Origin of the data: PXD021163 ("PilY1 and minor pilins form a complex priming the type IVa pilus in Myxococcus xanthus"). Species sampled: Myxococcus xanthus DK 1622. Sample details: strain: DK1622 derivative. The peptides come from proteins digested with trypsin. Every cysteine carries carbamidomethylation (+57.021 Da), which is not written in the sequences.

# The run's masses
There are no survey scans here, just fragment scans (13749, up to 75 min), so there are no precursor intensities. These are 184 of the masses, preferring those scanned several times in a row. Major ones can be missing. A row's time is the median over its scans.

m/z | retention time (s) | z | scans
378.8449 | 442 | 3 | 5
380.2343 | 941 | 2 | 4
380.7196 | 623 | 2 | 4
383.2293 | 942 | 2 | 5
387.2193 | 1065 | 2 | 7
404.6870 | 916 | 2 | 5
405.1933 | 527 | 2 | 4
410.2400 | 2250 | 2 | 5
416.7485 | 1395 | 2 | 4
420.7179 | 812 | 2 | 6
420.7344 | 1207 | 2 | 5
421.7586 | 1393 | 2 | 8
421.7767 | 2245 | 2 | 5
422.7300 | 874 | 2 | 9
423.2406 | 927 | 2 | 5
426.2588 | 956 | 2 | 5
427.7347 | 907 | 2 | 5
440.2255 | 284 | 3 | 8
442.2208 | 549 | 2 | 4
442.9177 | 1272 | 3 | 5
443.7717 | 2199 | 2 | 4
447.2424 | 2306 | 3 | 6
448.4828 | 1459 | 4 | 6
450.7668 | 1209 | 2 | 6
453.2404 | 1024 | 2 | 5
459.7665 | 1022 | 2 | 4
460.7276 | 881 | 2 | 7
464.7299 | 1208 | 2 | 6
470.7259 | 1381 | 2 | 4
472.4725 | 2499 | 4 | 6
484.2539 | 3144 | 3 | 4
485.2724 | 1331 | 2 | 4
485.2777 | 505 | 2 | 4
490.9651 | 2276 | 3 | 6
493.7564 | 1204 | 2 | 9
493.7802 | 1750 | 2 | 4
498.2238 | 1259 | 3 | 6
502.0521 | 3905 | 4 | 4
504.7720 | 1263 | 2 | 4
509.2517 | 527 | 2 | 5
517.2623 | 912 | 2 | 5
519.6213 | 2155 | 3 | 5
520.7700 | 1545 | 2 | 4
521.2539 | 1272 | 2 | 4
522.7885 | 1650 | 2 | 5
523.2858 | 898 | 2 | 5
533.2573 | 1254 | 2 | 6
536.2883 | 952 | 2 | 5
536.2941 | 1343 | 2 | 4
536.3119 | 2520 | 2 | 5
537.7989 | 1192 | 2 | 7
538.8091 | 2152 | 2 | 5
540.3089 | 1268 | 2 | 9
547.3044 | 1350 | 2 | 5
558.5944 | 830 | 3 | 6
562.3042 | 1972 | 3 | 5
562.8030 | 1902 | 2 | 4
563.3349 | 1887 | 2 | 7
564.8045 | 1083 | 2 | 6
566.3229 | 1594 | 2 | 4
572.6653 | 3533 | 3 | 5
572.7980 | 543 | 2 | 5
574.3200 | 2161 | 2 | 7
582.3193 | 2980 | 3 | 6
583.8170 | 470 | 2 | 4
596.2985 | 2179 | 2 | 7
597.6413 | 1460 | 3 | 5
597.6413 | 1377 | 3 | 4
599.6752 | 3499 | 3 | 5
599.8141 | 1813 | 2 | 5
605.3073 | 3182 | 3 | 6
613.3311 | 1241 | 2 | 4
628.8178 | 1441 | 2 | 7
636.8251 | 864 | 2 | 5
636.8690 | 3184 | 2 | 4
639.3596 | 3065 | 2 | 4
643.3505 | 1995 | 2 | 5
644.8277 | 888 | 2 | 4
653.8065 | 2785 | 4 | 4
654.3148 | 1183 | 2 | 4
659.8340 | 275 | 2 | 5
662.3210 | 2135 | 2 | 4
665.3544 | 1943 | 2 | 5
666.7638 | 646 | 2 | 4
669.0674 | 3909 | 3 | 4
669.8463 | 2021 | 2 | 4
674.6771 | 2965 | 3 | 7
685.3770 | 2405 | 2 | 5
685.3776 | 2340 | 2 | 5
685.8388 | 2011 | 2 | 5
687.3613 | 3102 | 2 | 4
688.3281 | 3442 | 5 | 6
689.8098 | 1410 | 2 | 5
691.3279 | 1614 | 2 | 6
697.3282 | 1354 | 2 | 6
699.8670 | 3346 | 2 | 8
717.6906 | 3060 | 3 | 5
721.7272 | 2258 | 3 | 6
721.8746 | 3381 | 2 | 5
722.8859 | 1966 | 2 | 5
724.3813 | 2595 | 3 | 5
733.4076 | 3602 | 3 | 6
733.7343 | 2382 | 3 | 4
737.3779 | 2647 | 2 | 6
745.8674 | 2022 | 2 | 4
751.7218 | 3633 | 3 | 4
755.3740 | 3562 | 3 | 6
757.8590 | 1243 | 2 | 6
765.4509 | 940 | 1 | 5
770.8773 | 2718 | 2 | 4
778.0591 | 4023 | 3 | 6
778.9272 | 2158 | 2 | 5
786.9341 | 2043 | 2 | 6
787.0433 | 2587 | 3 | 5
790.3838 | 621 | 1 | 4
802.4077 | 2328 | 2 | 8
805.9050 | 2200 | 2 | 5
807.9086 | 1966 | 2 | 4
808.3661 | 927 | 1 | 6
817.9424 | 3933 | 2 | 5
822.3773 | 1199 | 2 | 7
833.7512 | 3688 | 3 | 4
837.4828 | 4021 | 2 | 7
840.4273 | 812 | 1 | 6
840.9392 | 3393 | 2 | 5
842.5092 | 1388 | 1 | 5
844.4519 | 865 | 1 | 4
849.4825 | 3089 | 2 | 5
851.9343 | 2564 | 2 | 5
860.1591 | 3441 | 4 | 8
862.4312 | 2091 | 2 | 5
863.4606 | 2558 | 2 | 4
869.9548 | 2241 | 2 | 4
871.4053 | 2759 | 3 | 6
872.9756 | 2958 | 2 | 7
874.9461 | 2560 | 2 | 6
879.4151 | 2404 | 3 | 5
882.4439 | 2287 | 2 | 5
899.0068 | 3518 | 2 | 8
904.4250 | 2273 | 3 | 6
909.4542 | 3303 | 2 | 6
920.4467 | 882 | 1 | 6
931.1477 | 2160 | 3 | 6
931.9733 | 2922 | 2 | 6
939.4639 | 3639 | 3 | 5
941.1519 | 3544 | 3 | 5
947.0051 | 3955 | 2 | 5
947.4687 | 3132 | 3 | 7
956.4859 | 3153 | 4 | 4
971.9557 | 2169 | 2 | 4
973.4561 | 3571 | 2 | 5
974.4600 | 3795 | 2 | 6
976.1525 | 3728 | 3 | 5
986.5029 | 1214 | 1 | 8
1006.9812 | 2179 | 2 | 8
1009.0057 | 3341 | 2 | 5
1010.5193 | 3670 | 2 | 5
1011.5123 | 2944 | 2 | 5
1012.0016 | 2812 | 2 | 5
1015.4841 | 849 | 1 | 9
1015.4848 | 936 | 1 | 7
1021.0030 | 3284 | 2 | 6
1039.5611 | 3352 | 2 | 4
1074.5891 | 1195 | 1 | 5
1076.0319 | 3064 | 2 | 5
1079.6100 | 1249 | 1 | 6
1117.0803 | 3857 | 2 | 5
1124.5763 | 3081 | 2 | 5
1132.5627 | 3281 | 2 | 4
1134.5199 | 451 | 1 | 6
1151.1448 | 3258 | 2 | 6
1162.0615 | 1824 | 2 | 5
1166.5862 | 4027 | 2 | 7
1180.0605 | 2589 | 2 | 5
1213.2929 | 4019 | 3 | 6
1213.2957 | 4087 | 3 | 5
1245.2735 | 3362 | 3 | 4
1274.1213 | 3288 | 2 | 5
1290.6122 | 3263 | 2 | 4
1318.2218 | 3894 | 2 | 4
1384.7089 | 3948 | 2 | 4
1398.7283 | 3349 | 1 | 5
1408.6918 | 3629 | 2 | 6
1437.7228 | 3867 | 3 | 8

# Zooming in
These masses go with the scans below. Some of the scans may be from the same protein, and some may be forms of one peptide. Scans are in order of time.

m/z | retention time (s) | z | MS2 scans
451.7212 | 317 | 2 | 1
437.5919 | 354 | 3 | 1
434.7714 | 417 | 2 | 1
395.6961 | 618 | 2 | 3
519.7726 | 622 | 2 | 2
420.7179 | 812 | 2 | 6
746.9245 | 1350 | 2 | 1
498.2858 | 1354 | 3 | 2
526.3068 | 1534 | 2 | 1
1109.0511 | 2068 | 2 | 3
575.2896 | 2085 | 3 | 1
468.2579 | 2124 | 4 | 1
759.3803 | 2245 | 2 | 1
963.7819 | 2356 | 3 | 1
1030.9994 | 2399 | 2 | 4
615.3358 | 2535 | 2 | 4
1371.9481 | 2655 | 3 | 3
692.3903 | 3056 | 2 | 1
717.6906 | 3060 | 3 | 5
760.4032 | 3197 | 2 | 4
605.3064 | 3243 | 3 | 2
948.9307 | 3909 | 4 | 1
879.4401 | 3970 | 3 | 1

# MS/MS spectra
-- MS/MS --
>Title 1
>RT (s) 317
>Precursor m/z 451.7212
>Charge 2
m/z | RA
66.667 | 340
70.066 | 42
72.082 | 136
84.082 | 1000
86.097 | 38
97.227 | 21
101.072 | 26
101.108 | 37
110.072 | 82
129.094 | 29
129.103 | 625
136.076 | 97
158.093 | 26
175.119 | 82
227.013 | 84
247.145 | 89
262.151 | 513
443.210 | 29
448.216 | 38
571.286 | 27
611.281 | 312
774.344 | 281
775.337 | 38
Ions assigned:
m/z 175.12: y1
m/z 262.15: y2
m/z 448.22: y4
m/z 611.28: y5
m/z 774.34: y6
m/z 158.09: y1-NH3
m/z 101.11: a1
m/z 443.21: prec-NH3(2+)
m/z 84.08: immonium K-NH3
m/z 136.08: immonium Y
Assignment: KYYADSR
How sure: very strong

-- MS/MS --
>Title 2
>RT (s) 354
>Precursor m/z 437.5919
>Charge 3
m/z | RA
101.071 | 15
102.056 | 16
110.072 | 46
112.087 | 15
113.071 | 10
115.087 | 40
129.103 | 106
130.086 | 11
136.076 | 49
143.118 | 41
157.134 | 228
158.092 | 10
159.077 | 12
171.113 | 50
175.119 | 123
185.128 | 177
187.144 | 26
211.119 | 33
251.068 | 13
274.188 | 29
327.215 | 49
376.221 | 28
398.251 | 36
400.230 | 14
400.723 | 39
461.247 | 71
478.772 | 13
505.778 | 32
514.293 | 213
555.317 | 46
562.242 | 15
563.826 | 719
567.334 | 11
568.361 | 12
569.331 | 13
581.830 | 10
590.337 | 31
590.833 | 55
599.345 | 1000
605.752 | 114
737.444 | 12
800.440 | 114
Ions assigned:
m/z 175.12: y1
m/z 461.25: y5
m/z 800.44: y9
m/z 400.72: y9(2+)
m/z 478.77: y10(2+)
m/z 514.29: y11(2+)
m/z 563.83: y12(2+)
m/z 376.22: y12(3+)
m/z 599.35: y13(2+)
m/z 185.13: b2
m/z 158.09: y1-NH3
m/z 505.78: y11-NH3(2+)
m/z 555.32: y12-NH3(2+)
m/z 590.34: y13-H2O(2+)
m/z 590.83: y13-NH3(2+)
m/z 157.13: a2
m/z 143.12: int AV-CO
m/z 171.11: int AV
m/z 327.22: int VAR
m/z 398.25: int AVAR
m/z 112.09: immonium R-NH3
Assignment: IAVARPGGKGGATR
How sure: very strong

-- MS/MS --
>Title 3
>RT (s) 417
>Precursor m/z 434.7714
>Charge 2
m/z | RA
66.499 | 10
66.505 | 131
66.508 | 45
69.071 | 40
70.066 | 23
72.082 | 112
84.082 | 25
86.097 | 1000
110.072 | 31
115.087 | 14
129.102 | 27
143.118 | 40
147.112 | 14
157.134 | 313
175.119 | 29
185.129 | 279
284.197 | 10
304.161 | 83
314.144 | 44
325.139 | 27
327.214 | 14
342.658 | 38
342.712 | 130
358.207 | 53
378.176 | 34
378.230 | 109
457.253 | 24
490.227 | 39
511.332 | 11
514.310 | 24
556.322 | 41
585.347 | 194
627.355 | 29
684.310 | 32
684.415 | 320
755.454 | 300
Compared with scan 2, the neutral mass is about 442.23 Da lighter. Recurring here: that scan's b2. Shifted by that mass, divided by the ion's charge: that scan's y9 to 358.21 (y4 here), y12(2+) to 342.71 (y7(2+) here), y13(2+) to 378.23 (y8(2+) here).
Ions assigned:
m/z 147.11: y1
m/z 358.21: y4
m/z 514.31: y5
m/z 585.35: y6
m/z 684.42: y7
m/z 342.71: y7(2+)
m/z 755.45: y8
m/z 378.23: y8(2+)
m/z 185.13: b2
m/z 284.20: b3
m/z 511.33: b5
m/z 129.10: y1-H2O
m/z 157.13: a2
m/z 327.21: int VAR
m/z 70.07: immonium P
m/z 72.08: immonium V
m/z 84.08: immonium K-NH3
m/z 86.10: immonium L/I
Assignment: IAVARPGGK
How sure: very strong

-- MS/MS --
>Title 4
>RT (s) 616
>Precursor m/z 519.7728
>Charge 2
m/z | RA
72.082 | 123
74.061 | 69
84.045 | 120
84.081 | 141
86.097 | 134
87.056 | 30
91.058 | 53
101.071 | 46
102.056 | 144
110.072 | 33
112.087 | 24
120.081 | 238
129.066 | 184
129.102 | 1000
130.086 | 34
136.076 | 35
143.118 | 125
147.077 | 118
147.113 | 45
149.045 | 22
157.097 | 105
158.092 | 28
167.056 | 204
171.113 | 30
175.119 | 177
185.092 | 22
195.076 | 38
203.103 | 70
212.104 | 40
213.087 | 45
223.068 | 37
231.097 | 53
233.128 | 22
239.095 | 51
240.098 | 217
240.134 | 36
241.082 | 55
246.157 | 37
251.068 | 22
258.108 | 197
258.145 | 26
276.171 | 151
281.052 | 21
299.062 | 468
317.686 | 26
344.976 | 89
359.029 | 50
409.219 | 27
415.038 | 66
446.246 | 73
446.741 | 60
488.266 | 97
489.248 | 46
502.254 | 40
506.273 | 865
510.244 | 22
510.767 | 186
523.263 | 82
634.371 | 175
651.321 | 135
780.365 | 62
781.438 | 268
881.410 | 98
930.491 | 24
Ions assigned:
m/z 175.12: y1
m/z 246.16: y2
m/z 409.22: y3
m/z 506.27: y4
m/z 634.37: y5
m/z 317.69: y5(2+)
m/z 781.44: y6
m/z 258.11: b2
m/z 158.09: y1-NH3
m/z 489.25: y4-NH3
m/z 446.74: y7-NH3(2+)
m/z 240.10: b2-H2O
m/z 241.08: b2-NH3
m/z 102.06: a1
m/z 510.77: prec-H2O(2+)
m/z 84.05: immonium E-H2O
m/z 84.08: immonium K-NH3
m/z 101.07: immonium Q
m/z 112.09: immonium R-NH3
m/z 120.08: immonium F
m/z 136.08: immonium Y
Assignment: EQFKPYAR
How sure: very strong

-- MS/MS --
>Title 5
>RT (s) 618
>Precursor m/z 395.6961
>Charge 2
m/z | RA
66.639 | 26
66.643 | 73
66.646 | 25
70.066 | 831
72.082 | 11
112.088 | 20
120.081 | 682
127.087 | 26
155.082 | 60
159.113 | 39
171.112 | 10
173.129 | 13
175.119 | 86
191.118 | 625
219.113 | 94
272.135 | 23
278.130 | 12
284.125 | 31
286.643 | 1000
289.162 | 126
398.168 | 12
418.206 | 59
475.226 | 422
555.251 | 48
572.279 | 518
Ions assigned:
m/z 175.12: y1
m/z 289.16: y2
m/z 418.21: y3
m/z 475.23: y4
m/z 572.28: y5
m/z 286.64: y5(2+)
m/z 219.11: b2
m/z 272.14: y2-NH3
m/z 555.25: y5-NH3
m/z 278.13: y5-NH3(2+)
m/z 191.12: a2
m/z 127.09: int PG-CO
m/z 155.08: int PG
m/z 284.13: int PGE
m/z 398.17: int PGEN
m/z 70.07: immonium P
m/z 112.09: immonium R-NH3
m/z 120.08: immonium F
Assignment: AFPGENR
How sure: very strong

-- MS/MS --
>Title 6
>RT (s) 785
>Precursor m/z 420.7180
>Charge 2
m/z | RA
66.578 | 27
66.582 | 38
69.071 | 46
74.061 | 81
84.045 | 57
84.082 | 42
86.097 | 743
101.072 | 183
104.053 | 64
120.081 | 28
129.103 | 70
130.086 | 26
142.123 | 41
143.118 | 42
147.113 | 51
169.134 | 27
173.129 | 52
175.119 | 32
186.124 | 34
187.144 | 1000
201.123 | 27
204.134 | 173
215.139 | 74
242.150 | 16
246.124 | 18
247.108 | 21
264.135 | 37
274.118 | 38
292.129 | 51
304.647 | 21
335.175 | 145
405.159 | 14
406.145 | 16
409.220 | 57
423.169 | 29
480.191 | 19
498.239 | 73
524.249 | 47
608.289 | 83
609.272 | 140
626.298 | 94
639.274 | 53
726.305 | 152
Ions assigned:
m/z 147.11: y1
m/z 204.13: y2
m/z 335.18: y3
m/z 498.24: y4
m/z 626.30: y5
m/z 215.14: b2
m/z 129.10: y1-H2O
m/z 130.09: y1-NH3
m/z 186.12: y2-H2O
m/z 609.27: y5-NH3
m/z 74.06: a1
m/z 187.14: a2
m/z 242.15: int IQ
m/z 264.14: int QY-CO
m/z 292.13: int QY
m/z 423.17: int QYM
m/z 480.19: int QYMG
m/z 84.05: immonium Q-NH3
m/z 84.08: immonium K-NH3
m/z 86.10: immonium L/I
m/z 101.07: immonium Q
m/z 104.05: immonium M
Assignment: TIQYMGK
How sure: very strong

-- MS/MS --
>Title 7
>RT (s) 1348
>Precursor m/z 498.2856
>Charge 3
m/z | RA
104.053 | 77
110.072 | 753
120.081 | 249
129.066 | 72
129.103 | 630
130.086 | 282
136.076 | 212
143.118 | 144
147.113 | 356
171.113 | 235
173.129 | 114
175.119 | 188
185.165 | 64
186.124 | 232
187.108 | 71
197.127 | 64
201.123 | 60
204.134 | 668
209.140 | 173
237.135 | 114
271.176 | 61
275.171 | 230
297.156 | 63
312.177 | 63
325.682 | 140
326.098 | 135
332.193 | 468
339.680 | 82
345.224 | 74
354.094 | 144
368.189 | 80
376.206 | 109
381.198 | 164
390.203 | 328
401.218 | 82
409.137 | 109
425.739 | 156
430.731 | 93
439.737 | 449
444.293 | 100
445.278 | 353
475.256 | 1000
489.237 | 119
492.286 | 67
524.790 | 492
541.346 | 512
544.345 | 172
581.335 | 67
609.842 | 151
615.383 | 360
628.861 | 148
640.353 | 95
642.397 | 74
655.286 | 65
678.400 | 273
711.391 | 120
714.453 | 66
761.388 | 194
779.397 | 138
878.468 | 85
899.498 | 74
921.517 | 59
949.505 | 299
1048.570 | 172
Ions assigned:
m/z 147.11: y1
m/z 204.13: y2
m/z 275.17: y3
m/z 332.19: y4
m/z 445.28: y5
m/z 544.35: y6
m/z 615.38: y7
m/z 714.45: y8
m/z 628.86: y13(2+)
m/z 678.40: y14(2+)
m/z 237.14: b2
m/z 339.68: b6(2+)
m/z 779.40: b7
m/z 390.20: b7(2+)
m/z 878.47: b8
m/z 439.74: b8(2+)
m/z 949.51: b9
m/z 475.26: b9(2+)
m/z 1048.57: b10
m/z 524.79: b10(2+)
m/z 581.34: b11(2+)
m/z 609.84: b12(2+)
m/z 129.10: y1-H2O
m/z 130.09: y1-NH3
m/z 186.12: y2-H2O
m/z 187.11: y2-NH3
m/z 376.21: b3-NH3
m/z 761.39: b7-H2O
m/z 381.20: b7-H2O(2+)
m/z 430.73: b8-H2O(2+)
m/z 209.14: a2
m/z 492.29: prec-H2O(3+)
m/z 129.07: int GA
m/z 143.12: int VA-CO
m/z 171.11: int VA
m/z 173.13: int TV-CO
m/z 201.12: int TV
m/z 104.05: immonium M
m/z 110.07: immonium H
Assignment: HVRPGMTVAVLGAGK
How sure: very strong

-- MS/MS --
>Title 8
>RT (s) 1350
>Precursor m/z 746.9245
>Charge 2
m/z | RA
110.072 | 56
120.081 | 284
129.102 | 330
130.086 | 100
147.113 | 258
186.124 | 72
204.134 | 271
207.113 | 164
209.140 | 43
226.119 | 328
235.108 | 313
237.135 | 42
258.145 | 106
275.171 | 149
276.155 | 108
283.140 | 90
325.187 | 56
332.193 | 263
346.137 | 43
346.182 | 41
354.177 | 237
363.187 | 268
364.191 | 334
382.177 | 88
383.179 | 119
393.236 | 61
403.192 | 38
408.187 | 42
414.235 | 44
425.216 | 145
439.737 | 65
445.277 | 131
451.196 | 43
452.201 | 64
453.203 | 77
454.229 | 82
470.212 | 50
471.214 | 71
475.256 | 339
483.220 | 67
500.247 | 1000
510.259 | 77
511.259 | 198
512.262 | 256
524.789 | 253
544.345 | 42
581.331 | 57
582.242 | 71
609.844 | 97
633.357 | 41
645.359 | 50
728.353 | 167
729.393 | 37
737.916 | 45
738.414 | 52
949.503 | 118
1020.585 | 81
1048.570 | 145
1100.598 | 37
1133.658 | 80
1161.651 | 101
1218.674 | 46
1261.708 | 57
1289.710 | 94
The same neutral mass as scan 7, in a different charge state and at about the same time. Recurring here: scan 7's b11(2+), b12(2+), y1, y2, y3, y4, y5 and y6.
Ions assigned:
m/z 147.11: y1
m/z 204.13: y2
m/z 275.17: y3
m/z 332.19: y4
m/z 445.28: y5
m/z 544.35: y6
m/z 237.14: b2
m/z 393.24: b3
m/z 439.74: b8(2+)
m/z 949.50: b9
m/z 475.26: b9(2+)
m/z 1048.57: b10
m/z 524.79: b10(2+)
m/z 1161.65: b11
m/z 581.33: b11(2+)
m/z 1218.67: b12
m/z 609.84: b12(2+)
m/z 1289.71: b13
m/z 645.36: b13(2+)
m/z 129.10: y1-H2O
m/z 130.09: y1-NH3
m/z 186.12: y2-H2O
m/z 258.15: y3-NH3
m/z 209.14: a2
m/z 1133.66: a11
m/z 737.92: prec-H2O(2+)
m/z 738.41: prec-NH3(2+)
m/z 110.07: immonium H
Assignment: HVRPGMTVAVLGAGK
How sure: very strong

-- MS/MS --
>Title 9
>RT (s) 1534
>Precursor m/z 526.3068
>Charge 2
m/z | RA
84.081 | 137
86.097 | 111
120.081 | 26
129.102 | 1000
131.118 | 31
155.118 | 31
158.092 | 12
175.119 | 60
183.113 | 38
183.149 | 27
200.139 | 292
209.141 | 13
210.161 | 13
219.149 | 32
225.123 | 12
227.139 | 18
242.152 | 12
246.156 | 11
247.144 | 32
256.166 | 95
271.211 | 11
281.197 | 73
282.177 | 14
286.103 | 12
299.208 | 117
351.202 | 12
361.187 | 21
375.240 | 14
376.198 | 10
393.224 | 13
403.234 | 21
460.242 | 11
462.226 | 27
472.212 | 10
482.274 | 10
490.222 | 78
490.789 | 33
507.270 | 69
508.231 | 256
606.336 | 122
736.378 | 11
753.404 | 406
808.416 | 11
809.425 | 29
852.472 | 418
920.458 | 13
Ions assigned:
m/z 175.12: y1
m/z 246.16: y2
m/z 393.22: y3
m/z 507.27: y4
m/z 606.34: y5
m/z 753.40: y6
m/z 852.47: y7
m/z 490.79: y8(2+)
m/z 200.14: b2
m/z 299.21: b3
m/z 158.09: y1-NH3
m/z 376.20: y3-NH3
m/z 736.38: y6-NH3
m/z 482.27: y8-NH3(2+)
m/z 183.11: b2-NH3
m/z 281.20: b3-H2O
m/z 271.21: a3
m/z 219.15: int VF-CO
m/z 247.14: int VF
m/z 361.19: int FVN
m/z 375.24: int KVF
m/z 84.08: immonium K-NH3
m/z 120.08: immonium F
Assignment: AKVFVNFAR
How sure: very strong

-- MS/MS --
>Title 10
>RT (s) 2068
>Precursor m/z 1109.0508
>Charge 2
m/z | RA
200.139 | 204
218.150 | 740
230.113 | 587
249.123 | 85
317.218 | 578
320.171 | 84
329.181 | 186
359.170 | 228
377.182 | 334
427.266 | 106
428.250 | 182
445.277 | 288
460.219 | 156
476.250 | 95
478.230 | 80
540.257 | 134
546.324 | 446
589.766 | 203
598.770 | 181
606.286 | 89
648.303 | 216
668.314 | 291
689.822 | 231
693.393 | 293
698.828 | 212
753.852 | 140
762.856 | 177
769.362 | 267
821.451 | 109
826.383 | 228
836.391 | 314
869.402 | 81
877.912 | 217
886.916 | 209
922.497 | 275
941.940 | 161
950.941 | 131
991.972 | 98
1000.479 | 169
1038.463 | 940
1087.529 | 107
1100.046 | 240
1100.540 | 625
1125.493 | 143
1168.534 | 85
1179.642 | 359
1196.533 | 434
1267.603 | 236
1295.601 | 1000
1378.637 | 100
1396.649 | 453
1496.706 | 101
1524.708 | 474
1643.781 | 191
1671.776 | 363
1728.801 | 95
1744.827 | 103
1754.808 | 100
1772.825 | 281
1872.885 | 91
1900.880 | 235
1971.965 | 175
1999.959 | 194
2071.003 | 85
Ions assigned:
m/z 218.15: y2
m/z 317.22: y3
m/z 445.28: y4
m/z 546.32: y5
m/z 693.39: y6
m/z 821.45: y7
m/z 922.50: y8
m/z 1179.64: y11
m/z 320.17: b2
m/z 540.26: b4
m/z 668.31: b5
m/z 769.36: b6
m/z 826.38: b7
m/z 1038.46: b9
m/z 1125.49: b10
m/z 1196.53: b11
m/z 598.77: b11(2+)
m/z 1295.60: b12
m/z 648.30: b12(2+)
m/z 1396.65: b13
m/z 698.83: b13(2+)
m/z 1524.71: b14
m/z 762.86: b14(2+)
m/z 1671.78: b15
m/z 836.39: b15(2+)
m/z 1772.83: b16
m/z 886.92: b16(2+)
m/z 1900.88: b17
m/z 950.94: b17(2+)
m/z 1999.96: b18
m/z 1000.48: b18(2+)
m/z 2071.00: b19
m/z 200.14: y2-H2O
m/z 427.27: y4-H2O
m/z 428.25: y4-NH3
m/z 589.77: b11-H2O(2+)
m/z 1378.64: b13-H2O
m/z 689.82: b13-H2O(2+)
m/z 753.85: b14-H2O(2+)
m/z 1754.81: b16-H2O
m/z 877.91: b16-H2O(2+)
m/z 941.94: b17-H2O(2+)
m/z 991.97: b18-NH3(2+)
m/z 1168.53: a11
m/z 1267.60: a12
m/z 1496.71: a14
m/z 1643.78: a15
m/z 1744.83: a16
m/z 1872.89: a17
m/z 1971.97: a18
m/z 1100.05: prec-H2O(2+)
m/z 1100.54: prec-NH3(2+)
m/z 230.11: int QT
m/z 249.12: int FT
m/z 329.18: int VTQ
m/z 359.17: int TQF-H2O
m/z 377.18: int TQF
m/z 476.25: int VTQF
m/z 478.23: int TQFT
Assignment: RYGYQTGPDSAVTQFTQVAK
How sure: very strong

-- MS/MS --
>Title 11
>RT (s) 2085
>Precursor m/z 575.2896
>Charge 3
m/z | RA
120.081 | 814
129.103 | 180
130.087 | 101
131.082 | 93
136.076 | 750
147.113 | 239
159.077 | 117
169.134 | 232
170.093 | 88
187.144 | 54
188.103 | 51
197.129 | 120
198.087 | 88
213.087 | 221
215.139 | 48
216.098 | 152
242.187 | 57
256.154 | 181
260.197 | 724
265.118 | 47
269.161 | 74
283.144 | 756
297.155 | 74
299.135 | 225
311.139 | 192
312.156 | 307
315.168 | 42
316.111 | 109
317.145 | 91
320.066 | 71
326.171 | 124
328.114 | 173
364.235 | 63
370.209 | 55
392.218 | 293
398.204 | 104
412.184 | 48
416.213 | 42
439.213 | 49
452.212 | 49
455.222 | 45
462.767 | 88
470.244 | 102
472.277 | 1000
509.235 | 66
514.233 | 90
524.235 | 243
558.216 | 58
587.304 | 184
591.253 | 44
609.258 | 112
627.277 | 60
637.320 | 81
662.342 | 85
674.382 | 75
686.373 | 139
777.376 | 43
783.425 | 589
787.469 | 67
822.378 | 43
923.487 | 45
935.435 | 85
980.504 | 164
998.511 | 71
Ions assigned:
m/z 147.11: y1
m/z 260.20: y2
m/z 472.28: y4
m/z 587.30: y5
m/z 686.37: y6
m/z 783.43: y7
m/z 392.22: y7(2+)
m/z 998.51: y10
m/z 311.14: b2
m/z 412.18: b3
m/z 627.28: b6
m/z 129.10: y1-H2O
m/z 130.09: y1-NH3
m/z 242.19: y2-H2O
m/z 923.49: y9-H2O
m/z 980.50: y10-H2O
m/z 822.38: b9-H2O
m/z 283.14: a2
m/z 131.08: int TG-CO
m/z 159.08: int TG
m/z 169.13: int PV-CO
m/z 197.13: int PV
m/z 198.09: int TGG-H2O
m/z 213.09: int DP
m/z 216.10: int TGG
m/z 265.12: int YT
m/z 312.16: int PVD
m/z 315.17: int GGTV
m/z 317.15: int TGGT
m/z 326.17: int PDI
m/z 328.11: int DPD
m/z 524.24: int PVDPD
m/z 637.32: int PVDPDI
m/z 120.08: immonium F
m/z 136.08: immonium Y
Assignment: FYTGGTVGGTPVDPDIK
How sure: very strong

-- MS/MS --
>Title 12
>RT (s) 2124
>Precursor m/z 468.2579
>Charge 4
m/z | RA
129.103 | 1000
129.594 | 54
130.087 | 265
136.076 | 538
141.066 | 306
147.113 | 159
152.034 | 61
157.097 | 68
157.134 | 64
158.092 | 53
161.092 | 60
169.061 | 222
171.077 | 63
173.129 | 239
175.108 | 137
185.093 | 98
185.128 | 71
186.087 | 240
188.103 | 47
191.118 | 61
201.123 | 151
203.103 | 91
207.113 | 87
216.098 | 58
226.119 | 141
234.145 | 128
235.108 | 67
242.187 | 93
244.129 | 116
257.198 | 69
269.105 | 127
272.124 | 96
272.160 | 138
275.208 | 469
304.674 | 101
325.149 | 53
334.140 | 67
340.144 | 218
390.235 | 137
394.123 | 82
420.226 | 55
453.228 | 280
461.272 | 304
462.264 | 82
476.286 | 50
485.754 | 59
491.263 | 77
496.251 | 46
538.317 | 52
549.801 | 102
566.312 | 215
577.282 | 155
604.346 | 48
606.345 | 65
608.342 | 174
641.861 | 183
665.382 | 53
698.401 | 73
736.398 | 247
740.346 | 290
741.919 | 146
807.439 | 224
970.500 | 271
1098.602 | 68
Ions assigned:
m/z 147.11: y1
m/z 275.21: y2
m/z 390.24: y3
m/z 461.27: y4
m/z 608.34: y5
m/z 304.67: y5(2+)
m/z 736.40: y7
m/z 807.44: y8
m/z 970.50: y9
m/z 485.75: y9(2+)
m/z 1098.60: y10
m/z 549.80: y10(2+)
m/z 606.35: y11(2+)
m/z 641.86: y12(2+)
m/z 698.40: y13(2+)
m/z 741.92: y14(2+)
m/z 186.09: b2
m/z 129.10: y1-H2O
m/z 130.09: y1-NH3
m/z 257.20: y2-H2O
m/z 129.59: y2-NH3(2+)
m/z 169.06: b2-NH3
m/z 158.09: a2
m/z 157.13: int LA-CO
m/z 173.13: int SL-CO
m/z 175.11: int TT-CO
m/z 185.09: int TT-H2O
m/z 185.13: int LA
m/z 188.10: int NT-CO
m/z 201.12: int SL
m/z 203.10: int TT
m/z 207.11: int YA-CO
m/z 216.10: int NT
m/z 235.11: int YA
m/z 242.19: int LK
m/z 244.13: int DK
m/z 272.16: int SLA
m/z 334.14: int FAD
m/z 420.23: int KYAG
m/z 476.29: int ALKY
m/z 136.08: immonium Y
Assignment: ANTTSLALKYAGAFADKK
How sure: very strong

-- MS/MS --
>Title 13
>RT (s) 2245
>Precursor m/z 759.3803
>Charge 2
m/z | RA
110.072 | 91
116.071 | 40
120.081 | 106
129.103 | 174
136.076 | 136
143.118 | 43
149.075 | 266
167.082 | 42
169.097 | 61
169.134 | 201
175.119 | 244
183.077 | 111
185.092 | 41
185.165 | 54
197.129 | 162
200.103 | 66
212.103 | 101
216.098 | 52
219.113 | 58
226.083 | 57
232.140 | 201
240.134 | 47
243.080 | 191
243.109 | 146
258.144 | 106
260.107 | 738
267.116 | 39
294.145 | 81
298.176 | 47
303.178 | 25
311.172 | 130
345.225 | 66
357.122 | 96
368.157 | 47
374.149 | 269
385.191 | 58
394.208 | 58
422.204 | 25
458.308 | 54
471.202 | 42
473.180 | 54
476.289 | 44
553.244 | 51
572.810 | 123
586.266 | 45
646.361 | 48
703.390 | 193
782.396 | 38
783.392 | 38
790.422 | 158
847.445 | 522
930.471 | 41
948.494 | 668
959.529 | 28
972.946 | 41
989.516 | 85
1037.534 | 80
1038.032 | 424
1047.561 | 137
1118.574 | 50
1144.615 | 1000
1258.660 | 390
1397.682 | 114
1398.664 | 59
Ions assigned:
m/z 175.12: y1
m/z 232.14: y2
m/z 345.23: y3
m/z 458.31: y4
m/z 703.39: y7
m/z 790.42: y8
m/z 847.45: y9
m/z 948.49: y10
m/z 1047.56: y11
m/z 1144.62: y12
m/z 572.81: y12(2+)
m/z 1258.66: y13
m/z 260.11: b2
m/z 374.15: b3
m/z 471.20: b4
m/z 243.08: b2-NH3
m/z 357.12: b3-NH3
m/z 553.24: b5-NH3
m/z 169.13: int PV-CO
m/z 197.13: int PV
m/z 212.10: int NP
m/z 240.13: int VTG-H2O
m/z 243.11: int QN
m/z 258.14: int VTG
m/z 298.18: int PVT
m/z 311.17: int NPV
Assignment: MQNPVTGSGGMLIGR
How sure: very strong

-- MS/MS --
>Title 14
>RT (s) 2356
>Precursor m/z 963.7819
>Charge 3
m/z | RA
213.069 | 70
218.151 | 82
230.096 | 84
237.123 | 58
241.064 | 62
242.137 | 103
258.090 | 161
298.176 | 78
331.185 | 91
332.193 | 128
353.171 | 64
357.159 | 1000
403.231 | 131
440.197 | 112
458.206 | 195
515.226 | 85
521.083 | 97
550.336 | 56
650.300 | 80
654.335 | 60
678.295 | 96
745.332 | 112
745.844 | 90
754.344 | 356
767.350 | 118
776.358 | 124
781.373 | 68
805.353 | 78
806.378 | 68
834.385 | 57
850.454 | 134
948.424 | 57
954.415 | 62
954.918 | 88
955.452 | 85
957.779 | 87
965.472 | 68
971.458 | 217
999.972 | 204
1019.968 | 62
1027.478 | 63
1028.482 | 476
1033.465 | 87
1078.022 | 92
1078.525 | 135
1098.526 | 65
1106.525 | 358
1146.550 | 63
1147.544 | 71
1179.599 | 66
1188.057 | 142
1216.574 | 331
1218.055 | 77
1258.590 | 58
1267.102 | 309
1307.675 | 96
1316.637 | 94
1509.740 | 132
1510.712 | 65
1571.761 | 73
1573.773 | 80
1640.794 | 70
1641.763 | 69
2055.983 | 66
Ions assigned:
m/z 218.15: y2
m/z 332.19: y3
m/z 403.23: y4
m/z 850.45: y7
m/z 965.47: y8
m/z 1179.60: y10
m/z 1307.68: y11
m/z 654.34: y11(2+)
m/z 1509.74: y13
m/z 1640.79: y14
m/z 971.46: y17(2+)
m/z 999.97: y18(2+)
m/z 2055.98: y19
m/z 1028.48: y19(2+)
m/z 1078.02: y20(2+)
m/z 1106.53: y21(2+)
m/z 1188.06: y22(2+)
m/z 1216.57: y23(2+)
m/z 1267.10: y24(2+)
m/z 1316.64: y25(2+)
m/z 258.09: b2
m/z 357.16: b3
m/z 458.21: b4
m/z 515.23: b5
m/z 678.30: b6
m/z 834.39: b8
m/z 948.42: b10
m/z 1019.97: y19-NH3(2+)
m/z 1258.59: y24-NH3(2+)
m/z 440.20: b4-H2O
m/z 1027.48: b11-H2O
m/z 230.10: a2
m/z 650.30: a6
m/z 957.78: prec-H2O(3+)
m/z 298.18: int PVT
m/z 1078.53: y20(2+) iso1
Assignment: CPVTGYGVGGPGFMSDQTLDRYQANAK
How sure: very strong

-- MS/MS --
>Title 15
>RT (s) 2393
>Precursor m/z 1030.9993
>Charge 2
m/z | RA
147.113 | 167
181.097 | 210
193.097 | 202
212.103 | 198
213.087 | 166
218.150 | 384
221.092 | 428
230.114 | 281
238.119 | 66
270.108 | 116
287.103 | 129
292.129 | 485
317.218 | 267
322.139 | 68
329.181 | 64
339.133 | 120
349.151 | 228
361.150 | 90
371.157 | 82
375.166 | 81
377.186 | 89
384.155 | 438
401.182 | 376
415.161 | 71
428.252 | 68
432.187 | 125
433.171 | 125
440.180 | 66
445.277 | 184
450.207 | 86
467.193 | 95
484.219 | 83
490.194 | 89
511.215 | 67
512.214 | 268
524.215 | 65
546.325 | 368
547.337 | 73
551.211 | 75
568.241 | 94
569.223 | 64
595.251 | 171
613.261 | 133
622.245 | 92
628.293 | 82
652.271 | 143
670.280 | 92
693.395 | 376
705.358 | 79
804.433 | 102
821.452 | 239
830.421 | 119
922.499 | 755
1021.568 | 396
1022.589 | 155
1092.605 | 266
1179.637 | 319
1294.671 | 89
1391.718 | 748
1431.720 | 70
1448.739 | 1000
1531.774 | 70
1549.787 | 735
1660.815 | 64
Compared with scan 10, the neutral mass is about 156.10 Da lighter. The peaks in common include that scan's y2, y3, y4, y5, y6, y7, y8 and y11. Shifted by that mass: that scan's b4 to 384.16 (b3 here), b5 to 512.21 (b4 here), b6 to 613.26 (b5 here), b7 to 670.28 (b6 here).
Ions assigned:
m/z 147.11: y1
m/z 218.15: y2
m/z 317.22: y3
m/z 445.28: y4
m/z 546.33: y5
m/z 693.40: y6
m/z 821.45: y7
m/z 922.50: y8
m/z 1021.57: y9
m/z 1092.61: y10
m/z 1179.64: y11
m/z 1294.67: y12
m/z 1391.72: y13
m/z 1448.74: y14
m/z 1549.79: y15
m/z 221.09: b2
m/z 384.16: b3
m/z 512.21: b4
m/z 613.26: b5
m/z 670.28: b6
m/z 428.25: y4-NH3
m/z 804.43: y7-NH3
m/z 1431.72: y14-NH3
m/z 1531.77: y15-H2O
m/z 1660.82: y16-NH3
m/z 830.42: y16-H2O(2+)
m/z 595.25: b5-H2O
m/z 652.27: b6-H2O
m/z 193.10: a2
m/z 484.22: a4
m/z 212.10: int QT-H2O
m/z 213.09: int PD
m/z 230.11: int QT
m/z 270.11: int GPD
m/z 292.13: int YQ
m/z 329.18: int VTQ
m/z 349.15: int GYQ
m/z 371.16: int TGPD
Assignment: YGYQTGPDSAVTQFTQVAK
How sure: very strong

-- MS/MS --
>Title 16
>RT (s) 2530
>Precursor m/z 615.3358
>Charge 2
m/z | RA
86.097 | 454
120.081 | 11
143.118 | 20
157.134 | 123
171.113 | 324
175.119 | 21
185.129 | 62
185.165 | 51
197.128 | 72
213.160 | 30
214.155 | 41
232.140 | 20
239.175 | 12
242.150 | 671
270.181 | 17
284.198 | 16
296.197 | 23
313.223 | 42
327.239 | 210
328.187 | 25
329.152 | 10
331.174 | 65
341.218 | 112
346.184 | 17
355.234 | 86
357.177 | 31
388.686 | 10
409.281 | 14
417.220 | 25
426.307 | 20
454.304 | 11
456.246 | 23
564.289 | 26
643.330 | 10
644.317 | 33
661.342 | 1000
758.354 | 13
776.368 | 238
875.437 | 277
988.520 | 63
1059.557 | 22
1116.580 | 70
Ions assigned:
m/z 175.12: y1
m/z 232.14: y2
m/z 346.18: y3
m/z 417.22: y4
m/z 564.29: y5
m/z 661.34: y6
m/z 331.17: y6(2+)
m/z 776.37: y7
m/z 388.69: y7(2+)
m/z 875.44: y8
m/z 988.52: y9
m/z 1059.56: y10
m/z 1116.58: y11
m/z 171.11: b2
m/z 242.15: b3
m/z 355.23: b4
m/z 454.30: b5
m/z 644.32: y6-NH3
m/z 758.35: y7-H2O
m/z 143.12: a2
m/z 214.16: a3
m/z 327.24: a4
m/z 426.31: a5
m/z 157.13: int AI-CO
m/z 185.13: int AI
m/z 185.17: int IV-CO
m/z 213.16: int IV
m/z 284.20: int AIV
m/z 328.19: int IVD
m/z 341.22: int GAIV
m/z 86.10: immonium L/I
m/z 120.08: immonium F
Assignment: IGAIVDPFANGR
How sure: very strong

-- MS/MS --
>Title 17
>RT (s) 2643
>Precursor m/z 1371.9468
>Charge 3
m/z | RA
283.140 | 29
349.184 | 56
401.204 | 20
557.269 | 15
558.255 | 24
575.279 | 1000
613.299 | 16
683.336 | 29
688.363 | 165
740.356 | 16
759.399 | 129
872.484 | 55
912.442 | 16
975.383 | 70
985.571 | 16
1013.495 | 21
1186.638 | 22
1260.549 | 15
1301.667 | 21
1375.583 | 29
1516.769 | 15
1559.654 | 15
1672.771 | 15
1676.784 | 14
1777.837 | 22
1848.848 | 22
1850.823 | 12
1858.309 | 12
Ions assigned:
m/z 349.18: y3
m/z 575.28: y5
m/z 688.36: y6
m/z 759.40: y7
m/z 872.48: y8
m/z 985.57: y9
m/z 1186.64: y11
m/z 1301.67: y12
m/z 1516.77: y14
m/z 1676.78: y15
m/z 1777.84: y16
m/z 401.20: b4
m/z 683.34: b7
m/z 740.36: b8
m/z 912.44: b10
m/z 1013.50: b11
m/z 1260.55: b13
m/z 1375.58: b14
m/z 1559.65: b16
m/z 557.27: y5-H2O
m/z 558.26: y5-NH3
m/z 283.14: int PGQ
Assignment: SLAEPGQGTATSCDPSSFESQQATCNTDSNLLAIPESSR
How sure: very strong

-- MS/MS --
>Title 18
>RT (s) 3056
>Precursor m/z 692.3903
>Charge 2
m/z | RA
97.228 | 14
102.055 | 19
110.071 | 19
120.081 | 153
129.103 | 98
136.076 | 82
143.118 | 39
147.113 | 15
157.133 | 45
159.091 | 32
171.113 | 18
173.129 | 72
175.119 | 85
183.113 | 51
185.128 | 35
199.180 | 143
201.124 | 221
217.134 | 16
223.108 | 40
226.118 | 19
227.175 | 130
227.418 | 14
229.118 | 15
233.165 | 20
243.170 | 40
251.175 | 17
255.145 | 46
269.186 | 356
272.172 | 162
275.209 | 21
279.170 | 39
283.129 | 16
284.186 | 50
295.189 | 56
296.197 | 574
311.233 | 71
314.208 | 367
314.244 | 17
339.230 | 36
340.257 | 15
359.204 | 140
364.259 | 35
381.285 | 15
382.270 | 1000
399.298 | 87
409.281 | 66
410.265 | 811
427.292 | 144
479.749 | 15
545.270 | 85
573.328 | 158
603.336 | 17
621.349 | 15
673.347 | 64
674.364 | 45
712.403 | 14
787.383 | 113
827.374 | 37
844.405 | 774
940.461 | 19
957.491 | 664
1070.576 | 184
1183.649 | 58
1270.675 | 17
Ions assigned:
m/z 175.12: y1
m/z 272.17: y2
m/z 359.20: y3
m/z 673.35: y5
m/z 787.38: y6
m/z 844.41: y7
m/z 957.49: y8
m/z 1070.58: y9
m/z 1183.65: y10
m/z 201.12: b2
m/z 314.21: b3
m/z 427.29: b4
m/z 255.15: y2-NH3
m/z 827.37: y7-NH3
m/z 940.46: y8-NH3
m/z 183.11: b2-H2O
m/z 296.20: b3-H2O
m/z 409.28: b4-H2O
m/z 173.13: a2
m/z 399.30: a4
m/z 143.12: int LG-CO
m/z 171.11: int LG
m/z 199.18: int LL-CO
m/z 227.18: int LL
m/z 340.26: int LLL
m/z 159.09: immonium W
Assignment: LSLLLGNQWSPR
How sure: very strong

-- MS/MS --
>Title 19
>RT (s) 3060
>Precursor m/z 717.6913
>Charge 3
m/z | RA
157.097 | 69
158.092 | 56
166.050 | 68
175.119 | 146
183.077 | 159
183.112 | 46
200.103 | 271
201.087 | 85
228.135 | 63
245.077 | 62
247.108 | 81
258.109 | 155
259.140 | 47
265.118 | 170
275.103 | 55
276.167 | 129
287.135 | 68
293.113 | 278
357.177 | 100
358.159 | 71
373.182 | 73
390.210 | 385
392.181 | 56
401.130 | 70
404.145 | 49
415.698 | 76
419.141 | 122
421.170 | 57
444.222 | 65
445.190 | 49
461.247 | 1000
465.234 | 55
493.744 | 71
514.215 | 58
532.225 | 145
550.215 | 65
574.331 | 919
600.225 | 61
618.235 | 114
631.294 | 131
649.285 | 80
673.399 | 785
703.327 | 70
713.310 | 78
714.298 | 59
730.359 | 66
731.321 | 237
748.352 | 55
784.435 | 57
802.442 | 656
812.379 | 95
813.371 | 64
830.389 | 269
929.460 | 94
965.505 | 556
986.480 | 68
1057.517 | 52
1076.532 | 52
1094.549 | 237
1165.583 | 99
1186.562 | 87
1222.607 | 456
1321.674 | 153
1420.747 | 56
Ions assigned:
m/z 175.12: y1
m/z 276.17: y2
m/z 390.21: y3
m/z 461.25: y4
m/z 574.33: y5
m/z 673.40: y6
m/z 802.44: y7
m/z 965.51: y8
m/z 1094.55: y9
m/z 1165.58: y10
m/z 1222.61: y11
m/z 1321.67: y12
m/z 1420.75: y13
m/z 200.10: b2
m/z 287.14: b3
m/z 618.24: b6
m/z 731.32: b7
m/z 830.39: b8
m/z 929.46: b9
m/z 986.48: b10
m/z 1057.52: b11
m/z 1186.56: b12
m/z 158.09: y1-NH3
m/z 373.18: y3-NH3
m/z 444.22: y4-NH3
m/z 784.44: y7-H2O
m/z 1076.53: y9-H2O
m/z 183.08: b2-NH3
m/z 600.23: b6-H2O
m/z 713.31: b7-H2O
m/z 714.30: b7-NH3
m/z 812.38: b8-H2O
m/z 259.14: a3
m/z 703.33: a7
m/z 157.10: int VG
m/z 201.09: int AE
m/z 228.14: int VGA
m/z 245.08: int DE
m/z 258.11: int GAE
m/z 265.12: int EY-CO
m/z 275.10: int EY-H2O
m/z 293.11: int EY
m/z 357.18: int VGAE
m/z 358.16: int DEI
m/z 392.18: int YEV
m/z 419.14: int SSDE
m/z 421.17: int GAEY
m/z 445.19: int SDEI
Assignment: AQSSDEIVVGAEYEVLANTR
How sure: very strong

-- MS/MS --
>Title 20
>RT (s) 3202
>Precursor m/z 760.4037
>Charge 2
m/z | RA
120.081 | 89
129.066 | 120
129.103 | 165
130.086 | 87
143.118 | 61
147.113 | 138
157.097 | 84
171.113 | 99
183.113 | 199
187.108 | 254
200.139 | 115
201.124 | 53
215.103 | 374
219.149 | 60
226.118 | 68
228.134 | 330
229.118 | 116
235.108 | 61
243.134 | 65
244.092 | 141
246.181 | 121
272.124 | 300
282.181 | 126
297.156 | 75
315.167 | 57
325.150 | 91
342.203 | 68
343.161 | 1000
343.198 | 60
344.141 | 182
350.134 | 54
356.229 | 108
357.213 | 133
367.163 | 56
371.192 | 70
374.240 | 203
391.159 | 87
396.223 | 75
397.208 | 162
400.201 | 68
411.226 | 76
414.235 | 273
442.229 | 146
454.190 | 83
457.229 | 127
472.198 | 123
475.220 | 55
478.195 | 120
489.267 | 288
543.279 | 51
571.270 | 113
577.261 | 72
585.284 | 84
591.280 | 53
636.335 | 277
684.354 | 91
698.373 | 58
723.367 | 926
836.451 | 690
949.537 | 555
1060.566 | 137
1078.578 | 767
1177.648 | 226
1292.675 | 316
Ions assigned:
m/z 147.11: y1
m/z 246.18: y2
m/z 374.24: y3
m/z 489.27: y4
m/z 636.34: y5
m/z 723.37: y6
m/z 836.45: y7
m/z 949.54: y8
m/z 1078.58: y9
m/z 1177.65: y10
m/z 1292.68: y11
m/z 129.07: b2
m/z 228.13: b3
m/z 343.16: b4
m/z 442.23: b5
m/z 571.27: b6
m/z 684.35: b7
m/z 129.10: y1-H2O
m/z 130.09: y1-NH3
m/z 356.23: y3-H2O
m/z 357.21: y3-NH3
m/z 1060.57: y9-H2O
m/z 325.15: b4-H2O
m/z 200.14: a3
m/z 315.17: a4
m/z 414.24: a5
m/z 543.28: a6
m/z 157.10: int GV
m/z 183.11: int LS-H2O
m/z 187.11: int VD-CO
m/z 201.12: int LS
m/z 215.10: int VD
m/z 229.12: int VE
m/z 235.11: int SF
m/z 243.13: int EL
m/z 244.09: int DQ
m/z 272.12: int GVD
m/z 342.20: int VEL
m/z 350.13: int SFD
m/z 371.19: int GVDV
m/z 391.16: int FDQ
m/z 457.23: int DVEL
m/z 478.20: int SFDQ
m/z 120.08: immonium F
Assignment: AGVDVELLSFDQVK
How sure: very strong

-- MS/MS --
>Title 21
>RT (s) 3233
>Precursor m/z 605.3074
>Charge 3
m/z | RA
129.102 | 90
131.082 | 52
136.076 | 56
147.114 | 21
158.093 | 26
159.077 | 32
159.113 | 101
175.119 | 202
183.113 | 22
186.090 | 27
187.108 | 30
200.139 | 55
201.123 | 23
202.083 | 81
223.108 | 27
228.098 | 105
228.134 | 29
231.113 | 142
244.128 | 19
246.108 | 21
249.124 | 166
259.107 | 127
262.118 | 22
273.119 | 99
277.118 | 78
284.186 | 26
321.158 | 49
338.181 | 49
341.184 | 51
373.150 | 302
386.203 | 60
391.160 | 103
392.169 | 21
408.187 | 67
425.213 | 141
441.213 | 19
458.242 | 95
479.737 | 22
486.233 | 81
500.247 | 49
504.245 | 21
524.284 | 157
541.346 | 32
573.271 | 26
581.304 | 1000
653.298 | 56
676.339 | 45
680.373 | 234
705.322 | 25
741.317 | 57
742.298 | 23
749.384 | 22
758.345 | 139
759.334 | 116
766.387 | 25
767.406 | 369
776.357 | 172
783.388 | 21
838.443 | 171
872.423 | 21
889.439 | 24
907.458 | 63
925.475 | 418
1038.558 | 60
Ions assigned:
m/z 175.12: y1
m/z 338.18: y2
m/z 425.21: y3
m/z 524.28: y4
m/z 581.30: y5
m/z 680.37: y6
m/z 767.41: y7
m/z 838.44: y8
m/z 925.48: y9
m/z 1038.56: y10
m/z 277.12: b2
m/z 391.16: b3
m/z 504.25: b4
m/z 705.32: b6
m/z 776.36: b7
m/z 889.44: b8
m/z 158.09: y1-NH3
m/z 321.16: y2-NH3
m/z 408.19: y3-NH3
m/z 907.46: y9-H2O
m/z 259.11: b2-H2O
m/z 373.15: b3-H2O
m/z 486.23: b4-H2O
m/z 573.27: b5-H2O
m/z 758.35: b7-H2O
m/z 759.33: b7-NH3
m/z 872.42: b8-NH3
m/z 249.12: a2
m/z 131.08: int SA-CO
m/z 159.08: int SA
m/z 159.11: int SV-CO
m/z 183.11: int IS-H2O
m/z 187.11: int SV
m/z 200.14: int NI-CO
m/z 201.12: int IS
m/z 202.08: int SN
m/z 228.10: int SAS-H2O
m/z 228.13: int NI
m/z 244.13: int SVG
m/z 246.11: int SAS
m/z 262.12: int FN
m/z 273.12: int SNA
m/z 386.20: int ISNA
m/z 136.08: immonium Y
Assignment: EFNISNALSASVGVSYR
How sure: very strong

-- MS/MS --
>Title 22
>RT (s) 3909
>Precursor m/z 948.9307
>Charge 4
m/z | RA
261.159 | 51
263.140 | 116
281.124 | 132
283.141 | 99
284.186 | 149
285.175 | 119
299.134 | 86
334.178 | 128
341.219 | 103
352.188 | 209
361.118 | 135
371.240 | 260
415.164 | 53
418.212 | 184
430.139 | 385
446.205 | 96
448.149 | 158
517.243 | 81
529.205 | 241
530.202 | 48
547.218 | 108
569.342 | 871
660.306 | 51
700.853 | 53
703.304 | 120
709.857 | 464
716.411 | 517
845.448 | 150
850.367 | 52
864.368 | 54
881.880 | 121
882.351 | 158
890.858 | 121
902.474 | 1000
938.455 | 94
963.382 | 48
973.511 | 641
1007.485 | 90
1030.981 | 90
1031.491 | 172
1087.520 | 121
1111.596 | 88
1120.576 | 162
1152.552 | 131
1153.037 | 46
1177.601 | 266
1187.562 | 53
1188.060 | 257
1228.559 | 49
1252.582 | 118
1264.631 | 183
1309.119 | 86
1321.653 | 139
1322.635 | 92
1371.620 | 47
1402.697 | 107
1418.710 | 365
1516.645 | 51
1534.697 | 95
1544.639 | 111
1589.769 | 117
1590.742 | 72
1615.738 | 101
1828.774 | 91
Ions assigned:
m/z 371.24: y3
m/z 569.34: y5
m/z 285.18: y5(2+)
m/z 716.41: y6
m/z 845.45: y7
m/z 902.47: y8
m/z 973.51: y9
m/z 1120.58: y10
m/z 1177.60: y11
m/z 1264.63: y12
m/z 1321.65: y13
m/z 1418.71: y14
m/z 709.86: y14(2+)
m/z 1589.77: y16
m/z 361.12: b3
m/z 448.15: b4
m/z 547.22: b5
m/z 660.31: b6
m/z 890.86: b16(2+)
m/z 700.85: y14-H2O(2+)
m/z 430.14: b4-H2O
m/z 529.21: b5-H2O
m/z 882.35: b16-NH3(2+)
m/z 963.38: b17-H2O(2+)
m/z 261.16: int FL
m/z 299.13: int PGSG
m/z 446.21: int PGSGF
m/z 517.24: int PGSGFA
Assignment: DMNSVIEDMSRDDGNTYFLGNPGSGFAGEFPTPVR
How sure: very strong

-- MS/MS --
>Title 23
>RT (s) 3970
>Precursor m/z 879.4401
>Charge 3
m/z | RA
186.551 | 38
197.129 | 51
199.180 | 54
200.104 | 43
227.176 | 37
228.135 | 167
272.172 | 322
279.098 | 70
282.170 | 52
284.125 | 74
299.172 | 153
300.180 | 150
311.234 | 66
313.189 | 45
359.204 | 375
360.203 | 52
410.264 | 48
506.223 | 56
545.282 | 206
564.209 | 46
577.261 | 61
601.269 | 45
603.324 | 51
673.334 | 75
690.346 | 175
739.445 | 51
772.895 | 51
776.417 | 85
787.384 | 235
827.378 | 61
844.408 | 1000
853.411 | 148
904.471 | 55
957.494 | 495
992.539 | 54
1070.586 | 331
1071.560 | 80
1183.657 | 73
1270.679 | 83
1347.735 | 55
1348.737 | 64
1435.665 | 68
Compared with scan 18, this peptide measures about 1252.53 Da heavier. Shared peaks include scan 18's y2, y3, y5, y6, y7, y8, y9 and y10.
Ions assigned:
m/z 272.17: y2
m/z 359.20: y3
m/z 545.28: y4
m/z 673.33: y5
m/z 787.38: y6
m/z 844.41: y7
m/z 957.49: y8
m/z 1070.59: y9
m/z 1183.66: y10
m/z 1270.68: y11
m/z 279.10: b2
m/z 506.22: b4
m/z 577.26: b5
m/z 690.35: b6
m/z 853.41: b7
m/z 827.38: y7-NH3
m/z 1435.67: b14-H2O
m/z 199.18: int LL-CO
m/z 200.10: int QA
m/z 227.18: int LL
m/z 228.14: int VQ
m/z 299.17: int VQA
m/z 313.19: int QAL
Assignment: YDVQALYGGNGDLSLLLGNQWSPR
How sure: very strong

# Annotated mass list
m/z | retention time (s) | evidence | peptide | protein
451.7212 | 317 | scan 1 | KYYADSR | oar
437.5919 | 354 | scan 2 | IAVARPGGKGGATR | oar
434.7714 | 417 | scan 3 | IAVARPGGK | oar
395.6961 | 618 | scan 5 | AFPGENR | oar
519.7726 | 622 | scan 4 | EQFKPYAR | oar
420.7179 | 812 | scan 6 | TIQYMGK | oar
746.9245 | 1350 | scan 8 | HVRPGMTVAVLGAGK | L-erythro-3,5-diaminohexanoate dehydrogenase N-terminal domain-containing protein (Q1D459)
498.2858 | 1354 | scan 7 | HVRPGMTVAVLGAGK | L-erythro-3,5-diaminohexanoate dehydrogenase N-terminal domain-containing protein (Q1D459)
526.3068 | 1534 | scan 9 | AKVFVNFAR | oar
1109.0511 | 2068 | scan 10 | RYGYQTGPDSAVTQFTQVAK | oar
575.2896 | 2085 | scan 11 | FYTGGTVGGTPVDPDIK | oar
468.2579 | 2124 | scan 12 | ANTTSLALKYAGAFADKK | oar
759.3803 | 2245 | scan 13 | MQNPVTGSGGMLIGR | L-erythro-3,5-diaminohexanoate dehydrogenase N-terminal domain-containing protein (Q1D459)
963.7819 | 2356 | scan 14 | CPVTGYGVGGPGFMSDQTLDRYQANAK | a variant or close relative of oar
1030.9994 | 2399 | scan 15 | YGYQTGPDSAVTQFTQVAK | oar
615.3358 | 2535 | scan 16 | IGAIVDPFANGR | oar
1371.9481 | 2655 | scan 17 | SLAEPGQGTATSCDPSSFESQQATCNTDSNLLAIPESSR | oar
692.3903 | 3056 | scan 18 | LSLLLGNQWSPR | oar
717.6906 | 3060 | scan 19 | AQSSDEIVVGAEYEVLANTR | oar
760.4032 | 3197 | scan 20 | AGVDVELLSFDQVK | oar
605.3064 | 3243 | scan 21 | EFNISNALSASVGVSYR | oar
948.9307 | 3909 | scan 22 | DMNSVIEDMSRDDGNTYFLGNPGSGFAGEFPTPVR | oar
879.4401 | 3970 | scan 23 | YDVQALYGGNGDLSLLLGNQWSPR | oar

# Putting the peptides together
- Scans 1, 2, 3, 4, 5, 6, 9, 10, 11, 12, 14, 15, 16, 17, 18, 19, 20, 21, 22 and 23: 20 peptides of TonB-dependent transporter Oar (oar, P38370) or of its close relatives.
- Scans 7, 8 and 13: 2 peptides of L-erythro-3,5-diaminohexanoate dehydrogenase N-terminal domain-containing protein (MXAN_4391, Q1D459). These scans cover residues 78-92 and 180-194 of its 343 residues.